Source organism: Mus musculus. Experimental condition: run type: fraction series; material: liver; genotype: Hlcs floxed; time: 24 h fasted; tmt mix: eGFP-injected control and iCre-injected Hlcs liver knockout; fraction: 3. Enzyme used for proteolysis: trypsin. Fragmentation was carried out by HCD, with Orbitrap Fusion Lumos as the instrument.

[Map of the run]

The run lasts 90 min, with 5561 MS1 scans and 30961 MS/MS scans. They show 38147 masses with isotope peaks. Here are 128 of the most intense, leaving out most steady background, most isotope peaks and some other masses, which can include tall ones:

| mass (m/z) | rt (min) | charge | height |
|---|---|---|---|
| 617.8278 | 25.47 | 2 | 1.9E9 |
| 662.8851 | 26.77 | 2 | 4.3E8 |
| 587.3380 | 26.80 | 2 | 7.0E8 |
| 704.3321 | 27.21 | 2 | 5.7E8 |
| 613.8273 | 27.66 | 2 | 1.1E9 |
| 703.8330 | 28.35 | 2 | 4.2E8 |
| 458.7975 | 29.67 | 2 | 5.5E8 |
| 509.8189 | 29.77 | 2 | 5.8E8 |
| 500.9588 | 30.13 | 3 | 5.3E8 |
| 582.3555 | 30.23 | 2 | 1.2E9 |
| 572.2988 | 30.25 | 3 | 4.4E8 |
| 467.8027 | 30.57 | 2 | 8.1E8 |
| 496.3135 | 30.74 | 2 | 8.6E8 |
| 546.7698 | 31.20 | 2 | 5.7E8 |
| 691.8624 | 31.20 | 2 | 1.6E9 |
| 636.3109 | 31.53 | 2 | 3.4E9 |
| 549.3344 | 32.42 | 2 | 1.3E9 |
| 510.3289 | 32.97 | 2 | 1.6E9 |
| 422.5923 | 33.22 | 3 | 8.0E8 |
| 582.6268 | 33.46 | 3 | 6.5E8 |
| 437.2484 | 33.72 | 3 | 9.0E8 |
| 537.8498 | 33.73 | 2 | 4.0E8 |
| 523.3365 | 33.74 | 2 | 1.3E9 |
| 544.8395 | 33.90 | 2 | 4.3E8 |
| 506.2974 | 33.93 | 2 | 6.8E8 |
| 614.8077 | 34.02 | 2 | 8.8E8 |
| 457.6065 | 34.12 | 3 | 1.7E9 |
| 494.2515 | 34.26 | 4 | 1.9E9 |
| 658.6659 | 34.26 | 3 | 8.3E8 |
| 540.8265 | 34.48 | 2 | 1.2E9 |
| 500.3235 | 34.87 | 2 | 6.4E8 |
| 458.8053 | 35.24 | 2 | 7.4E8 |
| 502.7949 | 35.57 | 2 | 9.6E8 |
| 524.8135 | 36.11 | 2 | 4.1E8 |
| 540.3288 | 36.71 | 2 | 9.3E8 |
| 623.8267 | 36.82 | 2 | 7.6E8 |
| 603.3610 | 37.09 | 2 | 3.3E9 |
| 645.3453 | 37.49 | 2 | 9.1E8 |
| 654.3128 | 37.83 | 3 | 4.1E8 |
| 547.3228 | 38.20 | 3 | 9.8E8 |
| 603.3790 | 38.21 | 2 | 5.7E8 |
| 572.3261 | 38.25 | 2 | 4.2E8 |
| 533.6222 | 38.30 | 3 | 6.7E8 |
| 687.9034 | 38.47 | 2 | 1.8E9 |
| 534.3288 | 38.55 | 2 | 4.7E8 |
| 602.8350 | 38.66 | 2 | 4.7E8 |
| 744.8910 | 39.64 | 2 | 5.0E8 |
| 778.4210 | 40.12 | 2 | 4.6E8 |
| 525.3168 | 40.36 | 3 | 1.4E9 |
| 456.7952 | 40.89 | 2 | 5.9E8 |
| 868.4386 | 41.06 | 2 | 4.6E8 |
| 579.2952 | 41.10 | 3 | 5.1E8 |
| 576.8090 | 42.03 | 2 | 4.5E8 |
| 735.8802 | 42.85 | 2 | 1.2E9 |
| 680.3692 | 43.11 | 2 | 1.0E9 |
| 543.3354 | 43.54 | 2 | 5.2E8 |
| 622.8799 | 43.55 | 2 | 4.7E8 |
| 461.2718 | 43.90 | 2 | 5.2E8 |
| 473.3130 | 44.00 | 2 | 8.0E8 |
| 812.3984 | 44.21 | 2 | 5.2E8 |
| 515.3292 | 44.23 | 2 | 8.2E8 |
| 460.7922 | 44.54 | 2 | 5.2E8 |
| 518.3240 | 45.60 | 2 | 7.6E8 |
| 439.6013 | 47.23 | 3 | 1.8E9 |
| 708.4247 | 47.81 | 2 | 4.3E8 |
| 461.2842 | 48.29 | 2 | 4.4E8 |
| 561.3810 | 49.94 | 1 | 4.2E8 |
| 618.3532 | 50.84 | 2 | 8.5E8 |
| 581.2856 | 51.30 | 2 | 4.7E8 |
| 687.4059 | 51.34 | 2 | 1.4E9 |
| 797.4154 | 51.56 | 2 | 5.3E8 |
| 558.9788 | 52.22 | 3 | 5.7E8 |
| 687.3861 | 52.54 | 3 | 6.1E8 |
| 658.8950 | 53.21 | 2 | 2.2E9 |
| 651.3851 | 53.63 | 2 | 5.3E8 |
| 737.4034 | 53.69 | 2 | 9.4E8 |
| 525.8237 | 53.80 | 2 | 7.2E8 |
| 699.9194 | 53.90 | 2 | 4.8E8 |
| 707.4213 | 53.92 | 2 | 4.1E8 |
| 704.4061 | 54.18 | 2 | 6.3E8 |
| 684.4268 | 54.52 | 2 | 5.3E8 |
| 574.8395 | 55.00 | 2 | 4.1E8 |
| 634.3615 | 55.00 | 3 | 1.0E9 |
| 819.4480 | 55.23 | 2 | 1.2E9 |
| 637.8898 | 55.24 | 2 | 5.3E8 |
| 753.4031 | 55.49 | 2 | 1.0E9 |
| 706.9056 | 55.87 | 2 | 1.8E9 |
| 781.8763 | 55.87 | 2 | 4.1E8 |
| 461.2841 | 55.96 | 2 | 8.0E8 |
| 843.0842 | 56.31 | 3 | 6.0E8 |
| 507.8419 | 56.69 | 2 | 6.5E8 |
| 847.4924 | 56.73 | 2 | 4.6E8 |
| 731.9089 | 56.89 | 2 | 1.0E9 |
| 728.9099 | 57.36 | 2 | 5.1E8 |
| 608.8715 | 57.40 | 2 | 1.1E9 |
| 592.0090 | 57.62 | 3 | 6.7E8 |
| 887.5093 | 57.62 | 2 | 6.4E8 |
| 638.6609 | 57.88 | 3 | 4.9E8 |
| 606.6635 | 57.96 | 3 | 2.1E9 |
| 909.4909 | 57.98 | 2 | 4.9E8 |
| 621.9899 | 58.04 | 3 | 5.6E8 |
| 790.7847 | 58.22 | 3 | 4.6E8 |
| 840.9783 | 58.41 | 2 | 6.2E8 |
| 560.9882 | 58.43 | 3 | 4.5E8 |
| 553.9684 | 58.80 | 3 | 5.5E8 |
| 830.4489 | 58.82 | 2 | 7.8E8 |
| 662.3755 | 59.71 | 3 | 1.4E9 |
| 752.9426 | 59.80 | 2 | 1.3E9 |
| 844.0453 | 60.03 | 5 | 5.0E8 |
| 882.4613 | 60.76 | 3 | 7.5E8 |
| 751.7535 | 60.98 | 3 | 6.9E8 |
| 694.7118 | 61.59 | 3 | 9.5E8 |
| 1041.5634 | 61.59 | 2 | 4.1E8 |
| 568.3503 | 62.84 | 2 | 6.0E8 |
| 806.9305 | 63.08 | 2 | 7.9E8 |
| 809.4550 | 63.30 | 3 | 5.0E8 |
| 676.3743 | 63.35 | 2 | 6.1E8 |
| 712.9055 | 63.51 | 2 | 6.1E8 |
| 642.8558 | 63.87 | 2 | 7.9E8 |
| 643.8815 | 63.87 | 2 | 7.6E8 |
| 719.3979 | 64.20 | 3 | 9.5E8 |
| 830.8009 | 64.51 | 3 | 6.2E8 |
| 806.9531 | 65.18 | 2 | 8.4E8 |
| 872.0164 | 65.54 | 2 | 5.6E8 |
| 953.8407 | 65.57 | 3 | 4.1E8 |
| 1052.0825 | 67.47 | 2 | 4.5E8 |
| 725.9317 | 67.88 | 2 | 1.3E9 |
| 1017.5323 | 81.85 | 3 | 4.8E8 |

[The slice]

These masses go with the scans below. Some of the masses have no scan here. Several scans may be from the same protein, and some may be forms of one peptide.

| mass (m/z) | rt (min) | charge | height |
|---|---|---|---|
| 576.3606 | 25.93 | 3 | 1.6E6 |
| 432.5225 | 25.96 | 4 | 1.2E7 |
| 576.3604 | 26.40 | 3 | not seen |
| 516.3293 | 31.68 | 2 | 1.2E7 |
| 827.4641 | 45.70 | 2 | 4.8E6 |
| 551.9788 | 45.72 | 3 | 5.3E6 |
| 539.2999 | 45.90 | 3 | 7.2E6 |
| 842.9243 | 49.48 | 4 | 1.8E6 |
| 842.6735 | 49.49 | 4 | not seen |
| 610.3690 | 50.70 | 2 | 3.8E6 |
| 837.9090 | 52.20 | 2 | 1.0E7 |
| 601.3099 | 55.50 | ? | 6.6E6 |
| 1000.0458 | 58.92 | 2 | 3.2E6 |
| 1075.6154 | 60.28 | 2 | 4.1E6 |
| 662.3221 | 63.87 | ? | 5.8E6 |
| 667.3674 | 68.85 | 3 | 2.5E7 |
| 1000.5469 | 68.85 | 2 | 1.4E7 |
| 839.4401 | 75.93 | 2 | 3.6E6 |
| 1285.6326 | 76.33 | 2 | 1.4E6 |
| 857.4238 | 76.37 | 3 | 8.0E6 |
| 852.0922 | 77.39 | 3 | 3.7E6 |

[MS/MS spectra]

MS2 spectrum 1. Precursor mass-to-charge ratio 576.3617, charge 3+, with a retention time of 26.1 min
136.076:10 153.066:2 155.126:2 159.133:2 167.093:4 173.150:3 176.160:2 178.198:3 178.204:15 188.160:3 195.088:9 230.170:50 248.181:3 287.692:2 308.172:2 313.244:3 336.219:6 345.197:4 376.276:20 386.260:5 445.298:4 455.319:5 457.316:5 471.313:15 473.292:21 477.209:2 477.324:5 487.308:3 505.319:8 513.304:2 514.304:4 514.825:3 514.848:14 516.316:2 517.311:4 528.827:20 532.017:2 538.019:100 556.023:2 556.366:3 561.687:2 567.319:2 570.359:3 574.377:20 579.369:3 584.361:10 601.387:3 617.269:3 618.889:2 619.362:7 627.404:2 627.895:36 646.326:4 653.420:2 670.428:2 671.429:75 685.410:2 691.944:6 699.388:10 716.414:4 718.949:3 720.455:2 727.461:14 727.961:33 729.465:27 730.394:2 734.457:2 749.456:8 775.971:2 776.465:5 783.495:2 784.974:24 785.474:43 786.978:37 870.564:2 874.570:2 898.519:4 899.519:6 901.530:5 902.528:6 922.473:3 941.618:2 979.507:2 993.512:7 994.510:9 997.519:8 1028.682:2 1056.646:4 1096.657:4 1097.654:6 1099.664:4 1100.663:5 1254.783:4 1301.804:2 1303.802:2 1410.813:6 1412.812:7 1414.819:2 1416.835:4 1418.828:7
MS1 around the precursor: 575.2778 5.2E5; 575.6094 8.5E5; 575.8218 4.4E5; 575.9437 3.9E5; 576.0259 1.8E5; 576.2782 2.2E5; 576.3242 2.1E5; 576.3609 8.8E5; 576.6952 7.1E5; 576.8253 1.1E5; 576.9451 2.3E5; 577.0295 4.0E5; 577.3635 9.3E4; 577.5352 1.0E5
Putative peptide: DK(tmt)PEK(tmt)PPTK(tmt) - very strong
Labelled peaks: {"230.170": "intact tag", "287.692": "y3^2+", "336.219": "y4^2+", "376.276": "y1", "445.298": "a2", "473.292": "b2", "477.324": "y2", "514.848": "y5^2+", "528.827": "b5^2+", "538.019": "y8^3+", "556.366": "y3-H2O", "570.359": "parent-H2O^3+", "574.377": "y3", "579.369": "y6^2+", "584.361": "internal K(tmt)PE", "618.889": "y7-H2O^2+", "627.895": "y7^2+", "653.420": "y4-H2O", "671.429": "y4", "699.388": "b4", "941.618": "internal K(tmt)PEK(tmt)", "1028.682": "y5", "1056.646": "b5", "1254.783": "y7"}

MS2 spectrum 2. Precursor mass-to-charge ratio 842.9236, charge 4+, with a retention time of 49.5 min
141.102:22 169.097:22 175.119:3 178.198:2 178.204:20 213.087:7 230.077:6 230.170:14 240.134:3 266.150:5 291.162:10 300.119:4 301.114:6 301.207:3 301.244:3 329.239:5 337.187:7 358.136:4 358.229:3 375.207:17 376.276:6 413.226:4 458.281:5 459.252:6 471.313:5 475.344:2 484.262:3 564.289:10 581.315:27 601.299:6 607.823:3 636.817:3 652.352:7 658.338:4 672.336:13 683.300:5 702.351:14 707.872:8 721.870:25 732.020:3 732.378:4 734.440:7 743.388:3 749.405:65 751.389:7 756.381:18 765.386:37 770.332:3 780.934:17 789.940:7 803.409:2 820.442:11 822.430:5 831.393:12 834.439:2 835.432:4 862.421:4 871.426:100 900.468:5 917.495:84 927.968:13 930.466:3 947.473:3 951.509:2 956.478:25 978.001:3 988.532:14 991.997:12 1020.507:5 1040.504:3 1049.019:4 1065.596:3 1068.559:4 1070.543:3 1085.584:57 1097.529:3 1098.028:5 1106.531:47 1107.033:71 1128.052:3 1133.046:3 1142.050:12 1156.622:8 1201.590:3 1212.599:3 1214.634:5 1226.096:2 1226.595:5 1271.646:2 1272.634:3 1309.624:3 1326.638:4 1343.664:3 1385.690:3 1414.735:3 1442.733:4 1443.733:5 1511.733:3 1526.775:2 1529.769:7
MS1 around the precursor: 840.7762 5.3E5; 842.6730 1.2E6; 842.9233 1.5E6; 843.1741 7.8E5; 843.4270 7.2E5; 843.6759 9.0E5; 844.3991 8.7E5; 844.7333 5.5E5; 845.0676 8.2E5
Putative peptide: (tmt)-VEEDEVRDAAVSPDLGAGGDAPAPAPAPAHTR picked at isotope +1 - very strong
Labelled peaks: {"141.102": "internal AP-CO", "169.097": "internal AP", "175.119": "y1", "213.087": "internal PD", "230.077": "internal GGD", "230.170": "intact tag", "240.134": "internal APA", "266.150": "internal PAP", "291.162": "y5^2+", "300.119": "internal SPD", "301.114": "internal AGGD", "301.244": "a1", "329.239": "b1", "337.187": "internal APAP", "375.207": "y7^2+", "413.226": "y3", "458.281": "b2", "459.252": "y9^2+", "484.262": "y4", "564.289": "y5-NH3", "581.315": "y5", "601.299": "b8^2+", "636.817": "b9^2+", "652.352": "y6", "672.336": "b10^2+", "702.351": "b4", "721.870": "b11^2+", "732.378": "y7-NH3", "749.405": "y7", "756.381": "b12-H2O^2+", "765.386": "b12^2+", "803.409": "y8-NH3", "820.442": "y8", "831.393": "b5", "862.421": "b14-H2O^2+", "871.426": "b14^2+", "900.468": "y9-NH3", "917.495": "y9", "927.968": "b15^2+", "930.466": "b6", "947.473": "b16-H2O^2+", "956.478": "b16^2+", "988.532": "y10", "991.997": "b17^2+", "1020.507": "b18^2+", "1040.504": "b19-NH3^2+", "1049.019": "b19^2+", "1068.559": "b7-H2O", "1085.584": "y11", "1097.529": "b20-H2O^2+", "1098.028": "b20-NH3^2+", "1106.531": "b20^2+", "1107.033": "b20^2+ iso1", "1133.046": "b21-H2O^2+", "1142.050": "b21^2+", "1156.622": "y12", "1201.590": "b8", "1226.096": "b23^2+", "1226.595": "b23^2+ iso1", "1271.646": "y13", "1272.634": "b9", "1326.638": "b10-NH3", "1343.664": "b10", "1385.690": "y15", "1414.735": "a11", "1442.733": "b11", "1443.733": "b11 iso1", "1529.769": "b12"}

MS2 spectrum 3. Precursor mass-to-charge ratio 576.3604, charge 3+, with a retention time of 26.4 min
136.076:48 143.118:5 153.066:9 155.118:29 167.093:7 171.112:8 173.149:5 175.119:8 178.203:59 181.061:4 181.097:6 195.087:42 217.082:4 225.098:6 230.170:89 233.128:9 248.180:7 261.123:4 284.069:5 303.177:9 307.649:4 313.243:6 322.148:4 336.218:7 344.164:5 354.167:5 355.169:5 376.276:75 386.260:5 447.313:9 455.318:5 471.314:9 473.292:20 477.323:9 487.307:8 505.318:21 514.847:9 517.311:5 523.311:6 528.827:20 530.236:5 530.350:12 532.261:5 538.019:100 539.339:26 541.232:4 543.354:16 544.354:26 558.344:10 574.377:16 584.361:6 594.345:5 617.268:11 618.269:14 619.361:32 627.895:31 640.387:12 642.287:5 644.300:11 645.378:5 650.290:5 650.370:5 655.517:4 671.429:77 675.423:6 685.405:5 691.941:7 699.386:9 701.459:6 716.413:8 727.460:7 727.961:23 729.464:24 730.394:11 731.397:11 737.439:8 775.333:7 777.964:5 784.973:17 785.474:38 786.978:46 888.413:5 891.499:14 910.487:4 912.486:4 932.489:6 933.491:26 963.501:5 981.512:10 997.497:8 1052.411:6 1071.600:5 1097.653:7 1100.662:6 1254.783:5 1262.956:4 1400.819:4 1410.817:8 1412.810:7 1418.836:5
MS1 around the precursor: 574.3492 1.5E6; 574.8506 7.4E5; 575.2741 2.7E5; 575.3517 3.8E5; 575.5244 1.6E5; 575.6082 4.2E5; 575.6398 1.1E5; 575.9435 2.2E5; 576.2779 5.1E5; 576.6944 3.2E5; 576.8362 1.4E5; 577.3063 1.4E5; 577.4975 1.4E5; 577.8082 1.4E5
Same precursor as scan 1 and at about the same time. The peaks in common include scan 1's y2, y3, y4, y4^2+, y5^2+, y7, y7^2+ and y8^3+.
Putative peptide: DK(tmt)PEK(tmt)PPTK(tmt) - very strong
Labelled peaks: {"230.170": "intact tag", "336.218": "y4^2+", "376.276": "y1", "473.292": "b2", "477.323": "y2", "514.847": "y5^2+", "528.827": "b5^2+", "538.019": "y8^3+", "574.377": "y3", "627.895": "y7^2+", "671.429": "y4", "699.386": "b4", "1254.783": "y7"}

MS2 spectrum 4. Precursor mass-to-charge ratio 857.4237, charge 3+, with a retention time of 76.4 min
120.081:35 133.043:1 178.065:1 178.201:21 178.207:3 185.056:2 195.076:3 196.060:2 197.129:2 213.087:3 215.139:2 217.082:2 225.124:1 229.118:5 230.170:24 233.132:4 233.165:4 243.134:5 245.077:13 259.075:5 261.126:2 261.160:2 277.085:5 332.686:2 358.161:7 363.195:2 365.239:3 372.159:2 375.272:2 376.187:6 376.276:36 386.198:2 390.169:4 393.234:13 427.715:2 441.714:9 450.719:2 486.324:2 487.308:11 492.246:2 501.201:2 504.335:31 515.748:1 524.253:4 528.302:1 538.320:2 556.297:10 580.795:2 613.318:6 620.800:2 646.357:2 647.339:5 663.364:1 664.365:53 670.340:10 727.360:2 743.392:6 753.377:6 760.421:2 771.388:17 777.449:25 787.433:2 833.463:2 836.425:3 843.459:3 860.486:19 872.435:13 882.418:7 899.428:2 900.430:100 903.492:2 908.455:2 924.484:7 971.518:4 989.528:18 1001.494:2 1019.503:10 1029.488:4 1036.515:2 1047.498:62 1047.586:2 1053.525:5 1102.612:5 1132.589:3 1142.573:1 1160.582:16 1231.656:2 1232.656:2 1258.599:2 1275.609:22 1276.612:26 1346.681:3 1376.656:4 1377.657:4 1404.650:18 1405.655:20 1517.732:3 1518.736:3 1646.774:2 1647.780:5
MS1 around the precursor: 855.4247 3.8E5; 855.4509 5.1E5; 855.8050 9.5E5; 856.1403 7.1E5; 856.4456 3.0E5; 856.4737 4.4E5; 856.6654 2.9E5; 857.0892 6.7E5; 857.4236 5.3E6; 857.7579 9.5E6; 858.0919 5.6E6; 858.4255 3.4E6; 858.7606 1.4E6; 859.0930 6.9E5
Putative peptide: (tmt)-YYGGTEFIDELEM(ox)LC(cam)QK(tmt) - very strong
Labelled peaks: {"120.081": "Imm-F", "133.043": "Imm-C(cam)", "215.139": "internal EL-CO", "217.082": "internal DE-CO", "225.124": "internal EL-H2O", "229.118": "internal ID", "230.170": "intact tag", "233.132": "internal M(ox)L-CO", "233.165": "internal FI-CO", "243.134": "internal EL", "245.077": "internal DE", "259.075": "internal EM(ox)-H2O", "261.126": "internal M(ox)L", "261.160": "internal FI", "277.085": "internal EM(ox)", "332.686": "y3^2+", "358.161": "internal IDE", "365.239": "a1", "372.159": "internal LEM(ox)-H2O", "376.187": "internal FID", "376.276": "y1", "390.169": "internal LEM(ox)", "393.234": "b1", "486.324": "y2-H2O", "487.308": "y2-NH3", "504.335": "y2", "528.302": "a2", "556.297": "b2", "613.318": "b3", "646.357": "y3-H2O", "647.339": "y3-NH3", "664.365": "y3", "670.340": "b4", "743.392": "a5", "753.377": "b5-H2O", "760.421": "y4-NH3", "771.388": "b5", "777.449": "y4", "860.486": "y5-CH4SO", "872.435": "a6", "882.418": "b6-H2O", "900.430": "b6", "924.484": "y5", "989.528": "y6-CH4SO", "1019.503": "a7", "1029.488": "b7-H2O", "1047.498": "b7", "1053.525": "y6", "1102.612": "y7-CH4SO", "1132.589": "a8", "1142.573": "b8-H2O", "1160.582": "b8", "1231.656": "y8-CH4SO", "1232.656": "y8-CH4SO iso1", "1275.609": "b9", "1276.612": "b9 iso1", "1346.681": "y9-CH4SO", "1376.656": "a10", "1377.657": "a10 iso1", "1404.650": "b10", "1405.655": "b10 iso1", "1517.732": "b11", "1518.736": "b11 iso1", "1646.774": "b12"}

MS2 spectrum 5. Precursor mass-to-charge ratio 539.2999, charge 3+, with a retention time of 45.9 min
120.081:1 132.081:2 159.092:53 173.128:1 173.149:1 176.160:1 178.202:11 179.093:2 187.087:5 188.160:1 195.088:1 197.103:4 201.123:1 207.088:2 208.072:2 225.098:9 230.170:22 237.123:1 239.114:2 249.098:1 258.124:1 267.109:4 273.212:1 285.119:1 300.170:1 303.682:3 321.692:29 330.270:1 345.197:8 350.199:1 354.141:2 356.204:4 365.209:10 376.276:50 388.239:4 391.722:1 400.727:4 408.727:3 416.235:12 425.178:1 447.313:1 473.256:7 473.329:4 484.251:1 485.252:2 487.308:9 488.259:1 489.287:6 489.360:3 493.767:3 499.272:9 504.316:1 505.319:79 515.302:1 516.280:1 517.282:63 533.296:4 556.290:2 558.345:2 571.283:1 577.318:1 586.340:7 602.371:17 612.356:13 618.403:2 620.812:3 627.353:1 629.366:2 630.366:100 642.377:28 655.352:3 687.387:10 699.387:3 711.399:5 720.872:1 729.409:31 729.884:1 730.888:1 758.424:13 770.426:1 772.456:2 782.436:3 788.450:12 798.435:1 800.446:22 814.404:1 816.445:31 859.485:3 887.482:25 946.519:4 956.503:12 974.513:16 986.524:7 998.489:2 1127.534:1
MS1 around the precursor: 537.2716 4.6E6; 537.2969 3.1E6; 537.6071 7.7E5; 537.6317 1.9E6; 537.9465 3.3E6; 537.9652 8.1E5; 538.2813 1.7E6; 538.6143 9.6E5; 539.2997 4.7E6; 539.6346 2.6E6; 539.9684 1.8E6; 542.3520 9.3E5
Putative peptide: (tmt)-DATLWASHEK(tmt) - very strong
Labelled peaks: {"159.092": "Imm-W", "197.103": "internal SH-CO", "207.088": "internal SH-H2O", "225.098": "internal SH", "230.170": "intact tag", "239.114": "internal HE-CO", "249.098": "internal HE-H2O", "258.124": "internal WA", "267.109": "internal HE", "300.170": "internal LW", "321.692": "y3^2+", "345.197": "b1", "354.141": "internal SHE", "356.204": "y4-H2O^2+", "365.209": "y4^2+", "376.276": "y1", "388.239": "a2", "391.722": "y5-H2O^2+", "400.727": "y5^2+", "416.235": "b2", "425.178": "internal ASHE", "485.252": "y6-NH3^2+", "487.308": "y2-H2O", "489.287": "a3", "493.767": "y6^2+", "499.272": "b3-H2O", "505.319": "y2", "517.282": "b3", "533.296": "parent-H2O^3+", "556.290": "b8^2+", "602.371": "a4", "612.356": "b4-H2O", "620.812": "b9^2+", "630.366": "b4", "642.377": "y3", "711.399": "y4-H2O", "729.409": "y4", "782.436": "y5-H2O", "788.450": "a5", "798.435": "b5-H2O", "800.446": "y5", "816.445": "b5", "859.485": "a6", "887.482": "b6", "946.519": "a7", "956.503": "b7-H2O", "974.513": "b7", "986.524": "y6"}

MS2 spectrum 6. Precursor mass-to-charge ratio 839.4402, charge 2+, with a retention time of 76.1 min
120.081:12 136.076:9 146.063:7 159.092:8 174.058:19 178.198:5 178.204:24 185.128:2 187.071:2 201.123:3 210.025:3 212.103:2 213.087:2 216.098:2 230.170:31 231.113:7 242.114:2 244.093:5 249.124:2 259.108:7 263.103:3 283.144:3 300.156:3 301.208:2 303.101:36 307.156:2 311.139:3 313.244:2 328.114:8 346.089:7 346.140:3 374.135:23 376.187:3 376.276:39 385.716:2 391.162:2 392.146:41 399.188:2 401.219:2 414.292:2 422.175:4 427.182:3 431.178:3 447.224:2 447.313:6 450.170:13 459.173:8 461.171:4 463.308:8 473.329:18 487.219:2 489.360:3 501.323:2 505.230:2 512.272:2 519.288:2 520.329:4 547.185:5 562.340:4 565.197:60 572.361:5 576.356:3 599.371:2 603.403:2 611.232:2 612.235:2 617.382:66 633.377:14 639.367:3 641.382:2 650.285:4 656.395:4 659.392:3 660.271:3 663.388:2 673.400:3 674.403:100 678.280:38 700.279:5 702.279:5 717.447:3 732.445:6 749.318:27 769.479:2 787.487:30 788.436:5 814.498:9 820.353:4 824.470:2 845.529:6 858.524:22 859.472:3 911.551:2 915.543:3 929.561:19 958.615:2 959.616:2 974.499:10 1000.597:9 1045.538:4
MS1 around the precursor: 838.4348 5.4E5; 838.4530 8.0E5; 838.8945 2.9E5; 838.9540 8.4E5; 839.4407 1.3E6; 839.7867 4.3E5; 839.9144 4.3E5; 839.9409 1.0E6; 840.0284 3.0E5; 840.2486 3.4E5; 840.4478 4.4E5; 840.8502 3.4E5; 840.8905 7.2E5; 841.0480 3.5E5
Putative peptide: (ac)-MEFDLAAALGPGSK(tmt) - very strong
Labelled peaks: {"120.081": "Imm-F", "146.063": "a1", "174.058": "b1", "185.128": "internal LA", "212.103": "internal GPG", "230.170": "intact tag", "242.114": "internal PGS", "263.103": "internal FD", "300.156": "internal DLA", "303.101": "b2", "374.135": "internal EFD-H2O", "376.187": "internal FDL", "376.276": "y1", "392.146": "internal EFD", "422.175": "a3", "447.224": "internal FDLA", "450.170": "b3", "463.308": "y2", "505.230": "internal EFDL", "520.329": "y3", "547.185": "b4-H2O", "565.197": "b4", "599.371": "y4-H2O", "617.382": "y4", "650.285": "a5", "656.395": "y5-H2O", "660.271": "b5-H2O", "674.403": "y5", "678.280": "b5", "749.318": "b6", "769.479": "y6-H2O", "787.487": "y6", "820.353": "b7", "858.524": "y7", "911.551": "y8-H2O", "929.561": "y8", "1000.597": "y9"}

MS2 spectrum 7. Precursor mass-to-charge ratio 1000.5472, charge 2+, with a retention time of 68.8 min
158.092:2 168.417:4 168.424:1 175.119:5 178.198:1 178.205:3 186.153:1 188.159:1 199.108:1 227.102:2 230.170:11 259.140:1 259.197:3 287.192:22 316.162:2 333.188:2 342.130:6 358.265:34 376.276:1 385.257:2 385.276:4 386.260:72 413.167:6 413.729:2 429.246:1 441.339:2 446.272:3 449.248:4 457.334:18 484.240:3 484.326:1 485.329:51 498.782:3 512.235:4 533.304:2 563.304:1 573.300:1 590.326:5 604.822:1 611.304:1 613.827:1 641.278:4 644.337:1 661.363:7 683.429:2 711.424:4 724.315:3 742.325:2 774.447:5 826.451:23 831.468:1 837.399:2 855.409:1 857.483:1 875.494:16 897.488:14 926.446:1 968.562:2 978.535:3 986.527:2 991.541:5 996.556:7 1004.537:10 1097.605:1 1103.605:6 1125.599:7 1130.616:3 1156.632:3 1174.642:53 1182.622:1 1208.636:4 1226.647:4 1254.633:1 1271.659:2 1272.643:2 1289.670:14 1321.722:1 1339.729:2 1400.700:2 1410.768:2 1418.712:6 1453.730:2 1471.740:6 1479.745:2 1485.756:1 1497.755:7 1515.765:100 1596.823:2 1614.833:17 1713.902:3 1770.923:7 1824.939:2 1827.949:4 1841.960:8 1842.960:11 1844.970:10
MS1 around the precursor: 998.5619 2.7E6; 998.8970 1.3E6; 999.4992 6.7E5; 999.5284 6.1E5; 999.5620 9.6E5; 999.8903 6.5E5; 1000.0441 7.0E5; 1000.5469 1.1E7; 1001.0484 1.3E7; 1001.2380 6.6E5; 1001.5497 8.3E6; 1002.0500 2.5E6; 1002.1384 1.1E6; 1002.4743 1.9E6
Putative peptide: (tmt)-GVVPEDAVETLAGSLGTR - very strong
Labelled peaks: {"158.092": "y1-NH3", "175.119": "y1", "199.108": "internal PE-CO", "227.102": "internal PE", "230.170": "intact tag", "259.140": "y2-NH3", "259.197": "a1", "287.192": "b1", "316.162": "y3-NH3", "333.188": "y3", "342.130": "internal PED", "358.265": "a2", "386.260": "b2", "413.167": "internal PEDA", "429.246": "y4-NH3", "446.272": "y4", "457.334": "a3", "485.329": "b3", "512.235": "internal PEDAV", "533.304": "y5", "573.300": "y6-NH3", "590.326": "y6", "641.278": "internal PEDAVE", "644.337": "y7-NH3", "661.363": "y7", "683.429": "a5", "711.424": "b5", "774.447": "y8", "826.451": "b6", "857.483": "y9-H2O", "875.494": "y9", "897.488": "b7", "968.562": "a8", "986.527": "y10-H2O", "991.541": "parent-H2O^2+", "996.556": "b8", "1004.537": "y10", "1097.605": "a9", "1103.605": "y11", "1125.599": "b9", "1156.632": "y12-H2O", "1174.642": "y12", "1208.636": "b10-H2O", "1226.647": "b10", "1271.659": "y13-H2O", "1272.643": "y13-NH3", "1289.670": "y13", "1321.722": "b11-H2O", "1339.729": "b11", "1400.700": "y14-H2O", "1410.768": "b12", "1418.712": "y14", "1497.755": "y15-H2O", "1515.765": "y15", "1596.823": "y16-H2O", "1614.833": "y16", "1713.902": "y17"}

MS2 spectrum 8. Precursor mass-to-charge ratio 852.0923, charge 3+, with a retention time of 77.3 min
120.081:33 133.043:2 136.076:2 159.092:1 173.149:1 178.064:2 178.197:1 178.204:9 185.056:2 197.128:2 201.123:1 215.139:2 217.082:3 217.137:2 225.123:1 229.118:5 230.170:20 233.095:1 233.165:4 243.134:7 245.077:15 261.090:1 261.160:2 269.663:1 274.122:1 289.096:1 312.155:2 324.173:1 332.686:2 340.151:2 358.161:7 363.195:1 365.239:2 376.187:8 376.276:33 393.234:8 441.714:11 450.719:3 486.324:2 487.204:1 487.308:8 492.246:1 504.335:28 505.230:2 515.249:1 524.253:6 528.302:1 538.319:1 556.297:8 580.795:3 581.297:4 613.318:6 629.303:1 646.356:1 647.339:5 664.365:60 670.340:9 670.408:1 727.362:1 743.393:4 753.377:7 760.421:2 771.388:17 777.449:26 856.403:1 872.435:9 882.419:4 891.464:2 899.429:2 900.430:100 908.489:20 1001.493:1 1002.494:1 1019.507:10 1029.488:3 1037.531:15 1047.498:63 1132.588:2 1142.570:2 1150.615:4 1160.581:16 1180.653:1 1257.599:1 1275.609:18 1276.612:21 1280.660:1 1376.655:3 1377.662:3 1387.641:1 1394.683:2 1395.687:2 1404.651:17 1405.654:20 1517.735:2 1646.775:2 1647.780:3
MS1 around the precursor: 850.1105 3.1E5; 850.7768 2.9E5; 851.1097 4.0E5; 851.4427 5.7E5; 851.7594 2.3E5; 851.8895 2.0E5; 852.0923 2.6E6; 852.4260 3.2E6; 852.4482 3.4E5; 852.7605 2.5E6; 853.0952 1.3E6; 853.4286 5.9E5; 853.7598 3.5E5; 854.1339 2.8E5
Relative to scan 4, this peptide measures about 15.99 Da lighter. Recurring here: that scan's b10, b11, b12, y1, y2, y3, y3^2+ and y4. Moved by the same mass: scan 4's y5 to 908.489, y6 to 1037.531.
Putative peptide: (tmt)-YYGGTEFIDELEMLC(cam)QK(tmt) - very strong
Labelled peaks: {"120.081": "Imm-F", "133.043": "Imm-C(cam)", "136.076": "Imm-Y", "201.123": "internal ID-CO", "215.139": "internal EL-CO", "217.082": "internal DE-CO", "225.123": "internal EL-H2O", "229.118": "internal ID", "230.170": "intact tag", "233.095": "internal EM-CO", "233.165": "internal FI-CO", "243.134": "internal EL", "245.077": "internal DE", "261.090": "internal EM", "261.160": "internal FI", "274.122": "internal LC(cam)", "289.096": "internal C(cam)Q", "324.173": "y3-NH3^2+", "332.686": "y3^2+", "340.151": "internal IDE-H2O", "358.161": "internal IDE", "365.239": "a1", "376.187": "internal FID", "376.276": "y1", "393.234": "b1", "486.324": "y2-H2O", "487.204": "internal DELE", "487.308": "y2-NH3", "504.335": "y2", "505.230": "internal EFID", "528.302": "a2", "556.297": "b2", "613.318": "b3", "646.356": "y3-H2O", "647.339": "y3-NH3", "664.365": "y3", "670.340": "b4", "743.393": "a5", "753.377": "b5-H2O", "760.421": "y4-NH3", "771.388": "b5", "777.449": "y4", "872.435": "a6", "882.419": "b6-H2O", "891.464": "y5-NH3", "900.430": "b6", "908.489": "y5", "1019.507": "a7", "1029.488": "b7-H2O", "1037.531": "y6", "1047.498": "b7", "1132.588": "a8", "1142.570": "b8-H2O", "1150.615": "y7", "1160.581": "b8", "1257.599": "b9-H2O", "1275.609": "b9", "1276.612": "b9 iso1", "1376.655": "a10", "1377.662": "y9-NH3", "1394.683": "y9", "1395.687": "y9 iso1", "1404.651": "b10", "1405.654": "b10 iso1", "1517.735": "b11", "1646.775": "b12"}

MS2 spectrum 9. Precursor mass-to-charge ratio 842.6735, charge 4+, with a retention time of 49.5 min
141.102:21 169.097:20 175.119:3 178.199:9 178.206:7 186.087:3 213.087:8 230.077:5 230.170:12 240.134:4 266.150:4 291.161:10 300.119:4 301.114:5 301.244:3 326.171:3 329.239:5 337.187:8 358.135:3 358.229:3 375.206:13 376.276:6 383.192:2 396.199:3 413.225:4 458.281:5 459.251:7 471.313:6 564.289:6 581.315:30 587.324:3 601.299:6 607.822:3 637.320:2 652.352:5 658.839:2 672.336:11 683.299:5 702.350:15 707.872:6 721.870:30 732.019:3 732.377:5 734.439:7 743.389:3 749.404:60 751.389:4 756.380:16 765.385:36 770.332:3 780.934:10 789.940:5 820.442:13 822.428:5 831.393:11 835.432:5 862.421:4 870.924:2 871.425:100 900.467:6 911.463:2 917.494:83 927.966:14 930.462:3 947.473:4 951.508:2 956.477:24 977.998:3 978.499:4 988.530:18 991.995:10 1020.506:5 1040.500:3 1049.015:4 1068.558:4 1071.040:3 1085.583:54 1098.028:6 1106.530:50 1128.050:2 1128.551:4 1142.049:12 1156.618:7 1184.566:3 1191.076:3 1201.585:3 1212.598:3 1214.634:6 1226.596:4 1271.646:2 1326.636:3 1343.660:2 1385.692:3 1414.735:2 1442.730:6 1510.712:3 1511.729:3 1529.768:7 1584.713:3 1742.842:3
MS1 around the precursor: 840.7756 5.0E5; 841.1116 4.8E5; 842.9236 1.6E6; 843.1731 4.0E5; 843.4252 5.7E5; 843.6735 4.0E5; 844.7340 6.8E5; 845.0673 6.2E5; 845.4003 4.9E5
Putative peptide: (tmt)-VEEDEVRDAAVSPDLGAGGDAPAPAPAPAHTR - very strong
Labelled peaks: {"141.102": "internal AP-CO", "169.097": "internal AP", "175.119": "y1", "186.087": "internal GAG", "213.087": "internal PD", "230.077": "internal GGD", "230.170": "intact tag", "240.134": "internal APA", "266.150": "internal PAP", "291.161": "y5^2+", "300.119": "internal SPD", "301.114": "internal AGGD", "301.244": "a1", "326.171": "internal PDL", "329.239": "b1", "337.187": "internal APAP", "375.206": "y7^2+", "383.192": "internal PDLG", "396.199": "y3-NH3", "413.225": "y3", "458.281": "b2", "459.251": "y9^2+", "564.289": "y5-NH3", "581.315": "y5", "587.324": "b3", "601.299": "b8^2+", "652.352": "y6", "672.336": "b10^2+", "702.350": "b4", "721.870": "b11^2+", "732.377": "y7-NH3", "749.404": "y7", "756.380": "b12-H2O^2+", "765.385": "b12^2+", "820.442": "y8", "831.393": "b5", "862.421": "b14-H2O^2+", "871.425": "b14^2+", "900.467": "y9-NH3", "917.494": "y9", "927.966": "b15^2+", "930.462": "b6", "947.473": "b16-H2O^2+", "956.477": "b16^2+", "988.530": "y10", "991.995": "b17^2+", "1020.506": "b18^2+", "1040.500": "b19-NH3^2+", "1049.015": "b19^2+", "1068.558": "b7-H2O", "1085.583": "y11", "1098.028": "b20-NH3^2+", "1106.530": "b20^2+", "1142.049": "b21^2+", "1156.618": "y12", "1184.566": "b8-NH3", "1201.585": "b8", "1271.646": "y13", "1326.636": "b10-NH3", "1343.660": "b10", "1385.692": "y15", "1414.735": "a11", "1442.730": "b11", "1529.768": "b12"}

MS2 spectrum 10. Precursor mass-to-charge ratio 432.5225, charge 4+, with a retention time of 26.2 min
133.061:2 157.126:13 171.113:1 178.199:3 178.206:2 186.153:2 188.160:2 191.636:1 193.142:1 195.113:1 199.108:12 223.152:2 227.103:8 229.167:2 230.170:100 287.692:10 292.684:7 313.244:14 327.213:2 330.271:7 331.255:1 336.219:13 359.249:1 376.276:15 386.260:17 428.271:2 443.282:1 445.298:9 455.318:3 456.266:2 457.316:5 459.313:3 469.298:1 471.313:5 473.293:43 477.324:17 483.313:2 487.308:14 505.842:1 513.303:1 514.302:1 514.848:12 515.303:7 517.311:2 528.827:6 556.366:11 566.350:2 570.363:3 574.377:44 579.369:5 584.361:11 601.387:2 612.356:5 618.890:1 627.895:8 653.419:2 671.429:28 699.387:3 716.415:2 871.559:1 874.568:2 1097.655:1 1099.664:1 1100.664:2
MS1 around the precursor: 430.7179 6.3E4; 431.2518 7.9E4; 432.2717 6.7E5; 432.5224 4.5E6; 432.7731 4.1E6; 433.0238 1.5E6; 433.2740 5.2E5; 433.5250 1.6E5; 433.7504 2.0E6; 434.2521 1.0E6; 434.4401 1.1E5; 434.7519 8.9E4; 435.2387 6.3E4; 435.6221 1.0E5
Same neutral mass as scan 3, at another charge and at about the same time. Recurring here: scan 3's b5^2+, y1, y2, y3, y4, y4^2+, y5^2+ and y7^2+.
Putative peptide: DK(tmt)PEK(tmt)PPTK(tmt) - very strong
Labelled peaks: {"171.113": "internal PT-CO", "195.113": "internal PP", "199.108": "internal PT", "227.103": "internal PE", "230.170": "intact tag", "287.692": "y3^2+", "327.213": "y4-H2O^2+", "336.219": "y4^2+", "359.249": "y1-NH3", "376.276": "y1", "445.298": "a2", "455.318": "internal K(tmt)P", "456.266": "b2-NH3", "459.313": "y2-H2O", "469.298": "internal EK(tmt)-H2O", "473.293": "b2", "477.324": "y2", "487.308": "internal EK(tmt)", "505.842": "y5-H2O^2+", "514.848": "y5^2+", "528.827": "b5^2+", "556.366": "y3-H2O", "566.350": "internal K(tmt)PE-H2O", "570.363": "y6-H2O^2+", "574.377": "y3", "579.369": "y6^2+", "584.361": "internal K(tmt)PE", "618.890": "y7-H2O^2+", "627.895": "y7^2+", "653.419": "y4-H2O", "671.429": "y4", "699.387": "b4"}

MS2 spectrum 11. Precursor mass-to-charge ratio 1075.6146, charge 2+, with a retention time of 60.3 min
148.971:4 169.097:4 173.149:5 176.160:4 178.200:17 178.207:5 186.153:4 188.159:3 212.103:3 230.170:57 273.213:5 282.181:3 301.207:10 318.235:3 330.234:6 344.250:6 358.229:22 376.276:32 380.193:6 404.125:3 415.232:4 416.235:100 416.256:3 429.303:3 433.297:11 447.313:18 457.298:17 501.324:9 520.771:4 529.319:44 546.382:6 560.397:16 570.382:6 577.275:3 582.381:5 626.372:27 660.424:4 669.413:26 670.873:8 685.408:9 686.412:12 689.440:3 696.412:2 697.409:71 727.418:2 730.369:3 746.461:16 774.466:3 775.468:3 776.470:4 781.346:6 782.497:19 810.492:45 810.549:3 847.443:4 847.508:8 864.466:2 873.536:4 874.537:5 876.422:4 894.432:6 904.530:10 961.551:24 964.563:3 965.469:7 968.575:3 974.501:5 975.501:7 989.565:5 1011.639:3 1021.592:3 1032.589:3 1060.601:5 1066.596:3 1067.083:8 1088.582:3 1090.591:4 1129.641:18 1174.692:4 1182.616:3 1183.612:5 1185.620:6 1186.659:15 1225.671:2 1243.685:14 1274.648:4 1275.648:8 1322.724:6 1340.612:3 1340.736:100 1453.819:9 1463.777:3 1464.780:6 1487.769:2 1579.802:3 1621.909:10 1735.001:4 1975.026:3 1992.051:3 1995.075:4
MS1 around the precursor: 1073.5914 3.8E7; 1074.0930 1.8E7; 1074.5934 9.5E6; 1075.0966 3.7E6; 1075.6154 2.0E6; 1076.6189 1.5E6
Putative peptide: (tmt)-ADLPALPGGPAGGTGELAK(tmt) - very strong
Labelled peaks: {"169.097": "internal PA", "212.103": "internal PGG", "230.170": "intact tag", "273.213": "a1", "282.181": "internal LPA", "301.207": "b1", "376.276": "y1", "380.193": "internal PGGPA", "416.235": "b2", "429.303": "y2-H2O", "447.313": "y2", "501.324": "a3", "529.319": "b3", "560.397": "y3", "626.372": "b4", "669.413": "a5", "670.873": "y13^2+", "689.440": "y4", "697.409": "b5", "727.418": "y14^2+", "746.461": "y5", "782.497": "a6", "810.492": "b6", "847.508": "y6", "904.530": "y7", "961.551": "y8", "964.563": "b8", "1021.592": "b9", "1032.589": "y9", "1129.641": "y10", "1186.659": "y11", "1225.671": "y12-H2O", "1243.685": "y12", "1322.724": "y13-H2O", "1340.736": "y13", "1453.819": "y14", "1621.909": "y16", "1735.001": "y17"}

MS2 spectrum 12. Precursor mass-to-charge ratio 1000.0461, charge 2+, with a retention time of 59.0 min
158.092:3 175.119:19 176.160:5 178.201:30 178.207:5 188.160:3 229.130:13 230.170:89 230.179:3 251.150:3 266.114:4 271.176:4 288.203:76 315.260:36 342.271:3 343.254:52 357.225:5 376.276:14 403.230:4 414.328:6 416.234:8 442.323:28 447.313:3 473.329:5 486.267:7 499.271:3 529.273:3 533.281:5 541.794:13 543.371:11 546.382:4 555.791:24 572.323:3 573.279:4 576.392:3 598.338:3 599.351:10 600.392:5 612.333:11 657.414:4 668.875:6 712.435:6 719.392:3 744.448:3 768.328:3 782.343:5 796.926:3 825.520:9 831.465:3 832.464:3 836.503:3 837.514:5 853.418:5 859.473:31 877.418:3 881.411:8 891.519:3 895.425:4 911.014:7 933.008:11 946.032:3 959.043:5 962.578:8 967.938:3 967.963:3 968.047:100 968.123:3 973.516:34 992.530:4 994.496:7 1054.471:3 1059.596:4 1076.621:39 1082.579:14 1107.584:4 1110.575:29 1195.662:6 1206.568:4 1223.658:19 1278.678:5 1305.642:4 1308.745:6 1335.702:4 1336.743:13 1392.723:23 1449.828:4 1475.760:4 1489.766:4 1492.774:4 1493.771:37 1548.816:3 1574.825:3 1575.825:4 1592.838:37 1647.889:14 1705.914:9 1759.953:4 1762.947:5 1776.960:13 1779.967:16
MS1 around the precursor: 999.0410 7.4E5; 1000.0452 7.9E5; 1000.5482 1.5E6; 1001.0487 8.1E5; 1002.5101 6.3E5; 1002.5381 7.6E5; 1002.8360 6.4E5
Putative peptide: (tmt)-IVTGGSDNHLILM(ox)DLR - very strong
Labelled peaks: {"158.092": "y1-NH3", "175.119": "y1", "230.170": "intact tag", "271.176": "y2-NH3", "288.203": "y2", "315.260": "a1", "343.254": "b1", "403.230": "y3", "414.328": "a2", "442.323": "b2", "486.267": "y4-CH4SO", "543.371": "b3", "555.791": "b9^2+", "599.351": "y5-CH4SO", "600.392": "b4", "612.333": "b10^2+", "657.414": "b5", "668.875": "b11^2+", "712.435": "y6-CH4SO", "744.448": "b6", "825.520": "y7-CH4SO", "859.473": "b7", "962.578": "y8-CH4SO", "968.047": "parent-CH4SO^2+", "973.516": "b8", "1076.621": "y9-CH4SO", "1082.579": "a9", "1110.575": "b9", "1195.662": "a10", "1223.658": "b10", "1278.678": "y11-CH4SO", "1308.745": "a11", "1335.702": "y12-CH4SO", "1336.743": "b11", "1392.723": "y13-CH4SO", "1449.828": "b12", "1493.771": "y14-CH4SO", "1592.838": "y15-CH4SO", "1647.889": "b14-CH4SO"}

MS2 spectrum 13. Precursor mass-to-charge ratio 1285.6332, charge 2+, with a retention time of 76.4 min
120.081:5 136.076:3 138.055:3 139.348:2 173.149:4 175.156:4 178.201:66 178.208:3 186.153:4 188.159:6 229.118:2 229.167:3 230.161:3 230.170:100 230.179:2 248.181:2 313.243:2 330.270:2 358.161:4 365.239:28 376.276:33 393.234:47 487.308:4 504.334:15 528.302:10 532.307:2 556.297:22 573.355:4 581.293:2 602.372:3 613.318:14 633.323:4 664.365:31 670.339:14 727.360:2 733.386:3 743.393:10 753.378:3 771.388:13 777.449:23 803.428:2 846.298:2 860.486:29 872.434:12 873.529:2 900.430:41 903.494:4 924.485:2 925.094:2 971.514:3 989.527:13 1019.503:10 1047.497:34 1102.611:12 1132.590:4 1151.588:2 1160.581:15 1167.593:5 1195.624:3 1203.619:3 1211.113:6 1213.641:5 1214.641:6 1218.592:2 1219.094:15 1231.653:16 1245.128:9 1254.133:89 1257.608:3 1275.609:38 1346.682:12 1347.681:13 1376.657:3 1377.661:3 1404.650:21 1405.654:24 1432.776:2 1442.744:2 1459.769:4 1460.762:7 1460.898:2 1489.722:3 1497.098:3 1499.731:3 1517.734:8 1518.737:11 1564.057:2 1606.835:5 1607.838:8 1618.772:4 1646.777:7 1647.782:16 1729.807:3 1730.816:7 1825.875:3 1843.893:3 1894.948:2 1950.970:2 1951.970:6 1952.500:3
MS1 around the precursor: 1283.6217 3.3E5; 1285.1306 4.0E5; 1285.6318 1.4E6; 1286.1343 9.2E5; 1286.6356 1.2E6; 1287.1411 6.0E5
The same neutral mass as scan 4, at another charge and at about the same time. Recurring here: scan 4's b10, b11, b12, y1, y2, y3, y4 and y5.
Putative peptide: (tmt)-YYGGTEFIDELEM(ox)LC(cam)QK(tmt) - very strong
Labelled peaks: {"120.081": "Imm-F", "136.076": "Imm-Y", "230.170": "intact tag", "358.161": "internal IDE", "365.239": "a1", "376.276": "y1", "393.234": "b1", "487.308": "y2-NH3", "504.334": "y2", "528.302": "a2", "556.297": "b2", "613.318": "b3", "664.365": "y3", "670.339": "b4", "743.393": "a5", "753.378": "b5-H2O", "771.388": "b5", "777.449": "y4", "860.486": "y5-CH4SO", "872.434": "a6", "900.430": "b6", "924.485": "y5", "989.527": "y6-CH4SO", "1019.503": "a7", "1047.497": "b7", "1102.611": "y7-CH4SO", "1132.590": "a8", "1160.581": "b8", "1231.653": "y8-CH4SO", "1257.608": "b9-H2O", "1275.609": "b9", "1346.682": "y9-CH4SO", "1347.681": "y9-CH4SO iso1", "1376.657": "a10", "1377.661": "a10 iso1", "1404.650": "b10", "1405.654": "b10 iso1", "1459.769": "y10-CH4SO", "1460.762": "y10-CH4SO iso1", "1499.731": "b11-H2O", "1517.734": "b11", "1518.737": "b11 iso1", "1606.835": "y11-CH4SO", "1607.838": "y11-CH4SO iso1", "1646.777": "b12", "1729.807": "b13-CH4SO", "1950.970": "y15-CH4SO"}

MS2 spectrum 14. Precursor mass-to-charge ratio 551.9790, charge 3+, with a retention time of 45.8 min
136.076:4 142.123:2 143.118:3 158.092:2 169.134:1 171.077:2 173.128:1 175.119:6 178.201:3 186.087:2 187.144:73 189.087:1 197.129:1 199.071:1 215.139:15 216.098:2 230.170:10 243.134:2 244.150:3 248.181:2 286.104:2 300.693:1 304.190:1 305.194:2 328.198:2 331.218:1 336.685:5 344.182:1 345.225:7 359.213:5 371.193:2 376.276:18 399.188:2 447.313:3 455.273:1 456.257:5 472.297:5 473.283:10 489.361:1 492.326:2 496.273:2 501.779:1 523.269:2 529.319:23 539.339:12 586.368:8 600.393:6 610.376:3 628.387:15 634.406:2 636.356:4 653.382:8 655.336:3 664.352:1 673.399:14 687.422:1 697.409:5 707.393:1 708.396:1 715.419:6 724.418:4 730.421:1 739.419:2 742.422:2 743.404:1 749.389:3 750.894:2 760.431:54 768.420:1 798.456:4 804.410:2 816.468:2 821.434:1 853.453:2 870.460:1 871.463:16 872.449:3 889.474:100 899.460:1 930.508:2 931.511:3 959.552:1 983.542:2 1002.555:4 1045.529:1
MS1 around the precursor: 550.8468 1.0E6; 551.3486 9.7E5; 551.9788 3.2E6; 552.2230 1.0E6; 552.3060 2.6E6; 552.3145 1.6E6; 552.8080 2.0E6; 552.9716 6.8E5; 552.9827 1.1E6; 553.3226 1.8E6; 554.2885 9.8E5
Putative peptide: (tmt)-ELGVSTNANYK(tmt) - very strong
Labelled peaks: {"136.076": "Imm-Y", "230.170": "intact tag", "331.218": "a1", "359.213": "b1", "376.276": "y1", "472.297": "b2", "529.319": "b3", "539.339": "y2", "600.393": "a4", "610.376": "b4-H2O", "628.387": "b4", "636.356": "y3-NH3", "653.382": "y3", "687.422": "a5", "697.409": "b5-H2O", "707.393": "y4-NH3", "715.419": "b5", "724.418": "y4", "798.456": "b6-H2O", "816.468": "b6", "821.434": "y5-NH3", "930.508": "b7", "983.542": "b8-H2O"}

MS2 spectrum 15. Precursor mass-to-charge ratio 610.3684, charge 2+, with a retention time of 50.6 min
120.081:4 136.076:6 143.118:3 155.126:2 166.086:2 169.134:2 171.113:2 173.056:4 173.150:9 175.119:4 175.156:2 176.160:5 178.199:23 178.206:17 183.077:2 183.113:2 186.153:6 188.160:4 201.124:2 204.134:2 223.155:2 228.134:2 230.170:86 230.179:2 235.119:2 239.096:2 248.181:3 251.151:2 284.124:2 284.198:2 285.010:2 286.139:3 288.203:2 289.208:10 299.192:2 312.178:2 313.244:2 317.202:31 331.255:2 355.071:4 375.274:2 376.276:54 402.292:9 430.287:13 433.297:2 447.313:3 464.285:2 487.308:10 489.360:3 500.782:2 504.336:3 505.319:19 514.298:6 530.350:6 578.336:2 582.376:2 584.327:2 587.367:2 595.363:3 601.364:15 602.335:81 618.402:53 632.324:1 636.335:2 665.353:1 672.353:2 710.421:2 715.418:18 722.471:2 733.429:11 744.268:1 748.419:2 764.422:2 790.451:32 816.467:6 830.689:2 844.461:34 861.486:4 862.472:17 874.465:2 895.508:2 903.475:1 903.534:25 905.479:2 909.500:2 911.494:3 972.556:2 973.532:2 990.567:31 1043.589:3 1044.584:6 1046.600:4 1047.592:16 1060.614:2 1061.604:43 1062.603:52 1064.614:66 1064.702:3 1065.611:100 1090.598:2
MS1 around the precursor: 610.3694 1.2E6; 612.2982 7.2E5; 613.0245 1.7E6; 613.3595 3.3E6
Putative peptide: (tmt)-SLGDLEK(tmt) - very strong
Labelled peaks: {"230.170": "intact tag", "286.139": "internal LGD", "289.208": "a1", "317.202": "b1", "376.276": "y1", "402.292": "a2", "430.287": "b2", "487.308": "b3", "505.319": "y2", "584.327": "b4-H2O", "601.364": "parent-H2O^2+", "602.335": "b4", "618.402": "y3", "715.418": "b5", "733.429": "y4", "790.451": "y5", "816.467": "a6", "844.461": "b6", "903.534": "y6"}

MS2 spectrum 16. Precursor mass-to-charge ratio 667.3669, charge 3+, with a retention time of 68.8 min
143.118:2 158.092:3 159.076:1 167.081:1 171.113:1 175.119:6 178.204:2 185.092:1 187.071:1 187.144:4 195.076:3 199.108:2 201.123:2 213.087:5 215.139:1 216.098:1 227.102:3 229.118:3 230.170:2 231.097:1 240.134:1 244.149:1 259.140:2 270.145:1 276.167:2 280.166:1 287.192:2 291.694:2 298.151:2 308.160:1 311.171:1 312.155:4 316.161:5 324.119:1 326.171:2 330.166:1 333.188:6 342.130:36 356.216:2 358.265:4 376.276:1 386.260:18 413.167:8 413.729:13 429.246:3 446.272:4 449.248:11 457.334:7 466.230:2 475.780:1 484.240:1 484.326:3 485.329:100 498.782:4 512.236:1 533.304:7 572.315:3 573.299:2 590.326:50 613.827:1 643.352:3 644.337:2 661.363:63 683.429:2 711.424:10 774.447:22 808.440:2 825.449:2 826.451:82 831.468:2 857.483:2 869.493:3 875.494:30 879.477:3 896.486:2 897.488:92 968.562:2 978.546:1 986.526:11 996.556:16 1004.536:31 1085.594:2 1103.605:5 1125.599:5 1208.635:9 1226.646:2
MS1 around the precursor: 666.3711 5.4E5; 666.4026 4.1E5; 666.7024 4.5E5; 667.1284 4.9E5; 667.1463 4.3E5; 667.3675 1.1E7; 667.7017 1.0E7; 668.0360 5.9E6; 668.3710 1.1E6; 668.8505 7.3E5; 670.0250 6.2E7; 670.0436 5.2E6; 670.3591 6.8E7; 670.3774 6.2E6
The same neutral mass as scan 7, at another charge and at about the same time. Shared peaks include that scan's y4, y5, y6, y7, y8, y9, y10 and y11.
Putative peptide: (tmt)-GVVPEDAVETLAGSLGTR - very strong
Labelled peaks: {"143.118": "internal AV-CO", "158.092": "y1-NH3", "159.076": "internal GT", "171.113": "internal AV", "175.119": "y1", "187.071": "internal DA", "187.144": "internal TL-CO", "199.108": "internal PE-CO", "201.123": "internal SL", "213.087": "internal ET-H2O", "215.139": "internal TL", "216.098": "internal AGS", "227.102": "internal PE", "229.118": "internal VE", "230.170": "intact tag", "231.097": "internal ET", "259.140": "y2-NH3", "276.167": "y2", "287.192": "b1", "308.160": "internal VPE-H2O", "312.155": "internal VET-H2O", "316.161": "y3-NH3", "324.119": "internal PED-H2O", "326.171": "internal VPE", "330.166": "internal VET", "333.188": "y3", "342.130": "internal PED", "358.265": "a2", "386.260": "b2", "413.167": "internal PEDA", "429.246": "y4-NH3", "446.272": "y4", "457.334": "a3", "485.329": "b3", "512.236": "internal PEDAV", "533.304": "y5", "572.315": "y6-H2O", "573.299": "y6-NH3", "590.326": "y6", "643.352": "y7-H2O", "644.337": "y7-NH3", "661.363": "y7", "683.429": "a5", "711.424": "b5", "774.447": "y8", "808.440": "b6-H2O", "826.451": "b6", "857.483": "y9-H2O", "869.493": "a7", "875.494": "y9", "879.477": "b7-H2O", "897.488": "b7", "968.562": "a8", "978.546": "b8-H2O", "986.526": "y10-H2O", "996.556": "b8", "1004.536": "y10", "1085.594": "y11-H2O", "1103.605": "y11", "1125.599": "b9", "1208.635": "b10-H2O", "1226.646": "b10"}

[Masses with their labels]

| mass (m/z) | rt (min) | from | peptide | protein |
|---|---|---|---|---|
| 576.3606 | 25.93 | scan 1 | DK(tmt)PEK(tmt)PPTK(tmt) | Cast |
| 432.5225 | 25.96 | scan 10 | DK(tmt)PEK(tmt)PPTK(tmt) | Cast |
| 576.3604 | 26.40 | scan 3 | DK(tmt)PEK(tmt)PPTK(tmt) | Cast |
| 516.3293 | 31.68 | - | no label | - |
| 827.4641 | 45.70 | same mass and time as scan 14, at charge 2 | (tmt)-ELGVSTNANYK(tmt) | Ublcp1 |
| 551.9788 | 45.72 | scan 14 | (tmt)-ELGVSTNANYK(tmt) | Ublcp1 |
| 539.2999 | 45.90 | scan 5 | (tmt)-DATLWASHEK(tmt) | Shmt1 |
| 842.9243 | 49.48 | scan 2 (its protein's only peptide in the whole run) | (tmt)-VEEDEVRDAAVSPDLGAGGDAPAPAPAPAHTR picked at isotope +1 | Dgat1 (rests on one peptide) |
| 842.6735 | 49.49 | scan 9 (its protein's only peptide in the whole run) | (tmt)-VEEDEVRDAAVSPDLGAGGDAPAPAPAPAHTR | Dgat1 (rests on one peptide) |
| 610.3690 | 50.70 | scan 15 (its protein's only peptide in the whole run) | (tmt)-SLGDLEK(tmt) | Smarca2 (or a close relative) (rests on one peptide) |
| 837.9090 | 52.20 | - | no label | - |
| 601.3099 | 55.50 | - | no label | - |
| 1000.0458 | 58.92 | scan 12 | (tmt)-IVTGGSDNHLILM(ox)DLR | Shmt1 |
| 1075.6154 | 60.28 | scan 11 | (tmt)-ADLPALPGGPAGGTGELAK(tmt) | Endog |
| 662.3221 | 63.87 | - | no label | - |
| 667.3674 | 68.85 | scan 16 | (tmt)-GVVPEDAVETLAGSLGTR | Cast |
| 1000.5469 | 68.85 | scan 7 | (tmt)-GVVPEDAVETLAGSLGTR | Cast |
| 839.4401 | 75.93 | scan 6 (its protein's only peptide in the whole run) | (ac)-MEFDLAAALGPGSK(tmt) | RIKEN cDNA 2200002D01 gene (Q9D809) (rests on one peptide) |
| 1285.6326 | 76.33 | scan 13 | (tmt)-YYGGTEFIDELEM(ox)LC(cam)QK(tmt) | Shmt1 |
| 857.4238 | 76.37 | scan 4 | (tmt)-YYGGTEFIDELEM(ox)LC(cam)QK(tmt) | Shmt1 |
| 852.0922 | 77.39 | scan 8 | (tmt)-YYGGTEFIDELEMLC(cam)QK(tmt) | Shmt1 |

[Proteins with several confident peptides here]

- Scans 1, 3, 7, 10 and 16: 2 peptides of Calpastatin (Cast, P51125). These scans cover residues 505-522 and 706-714 of its 788 residues.
- Scans 4, 5, 8, 12 and 13: 3 peptides of Serine hydroxymethyltransferase, cytosolic (Shmt1, P50431). These scans cover residues 5-14, 76-92 and 343-358 of its 478 residues.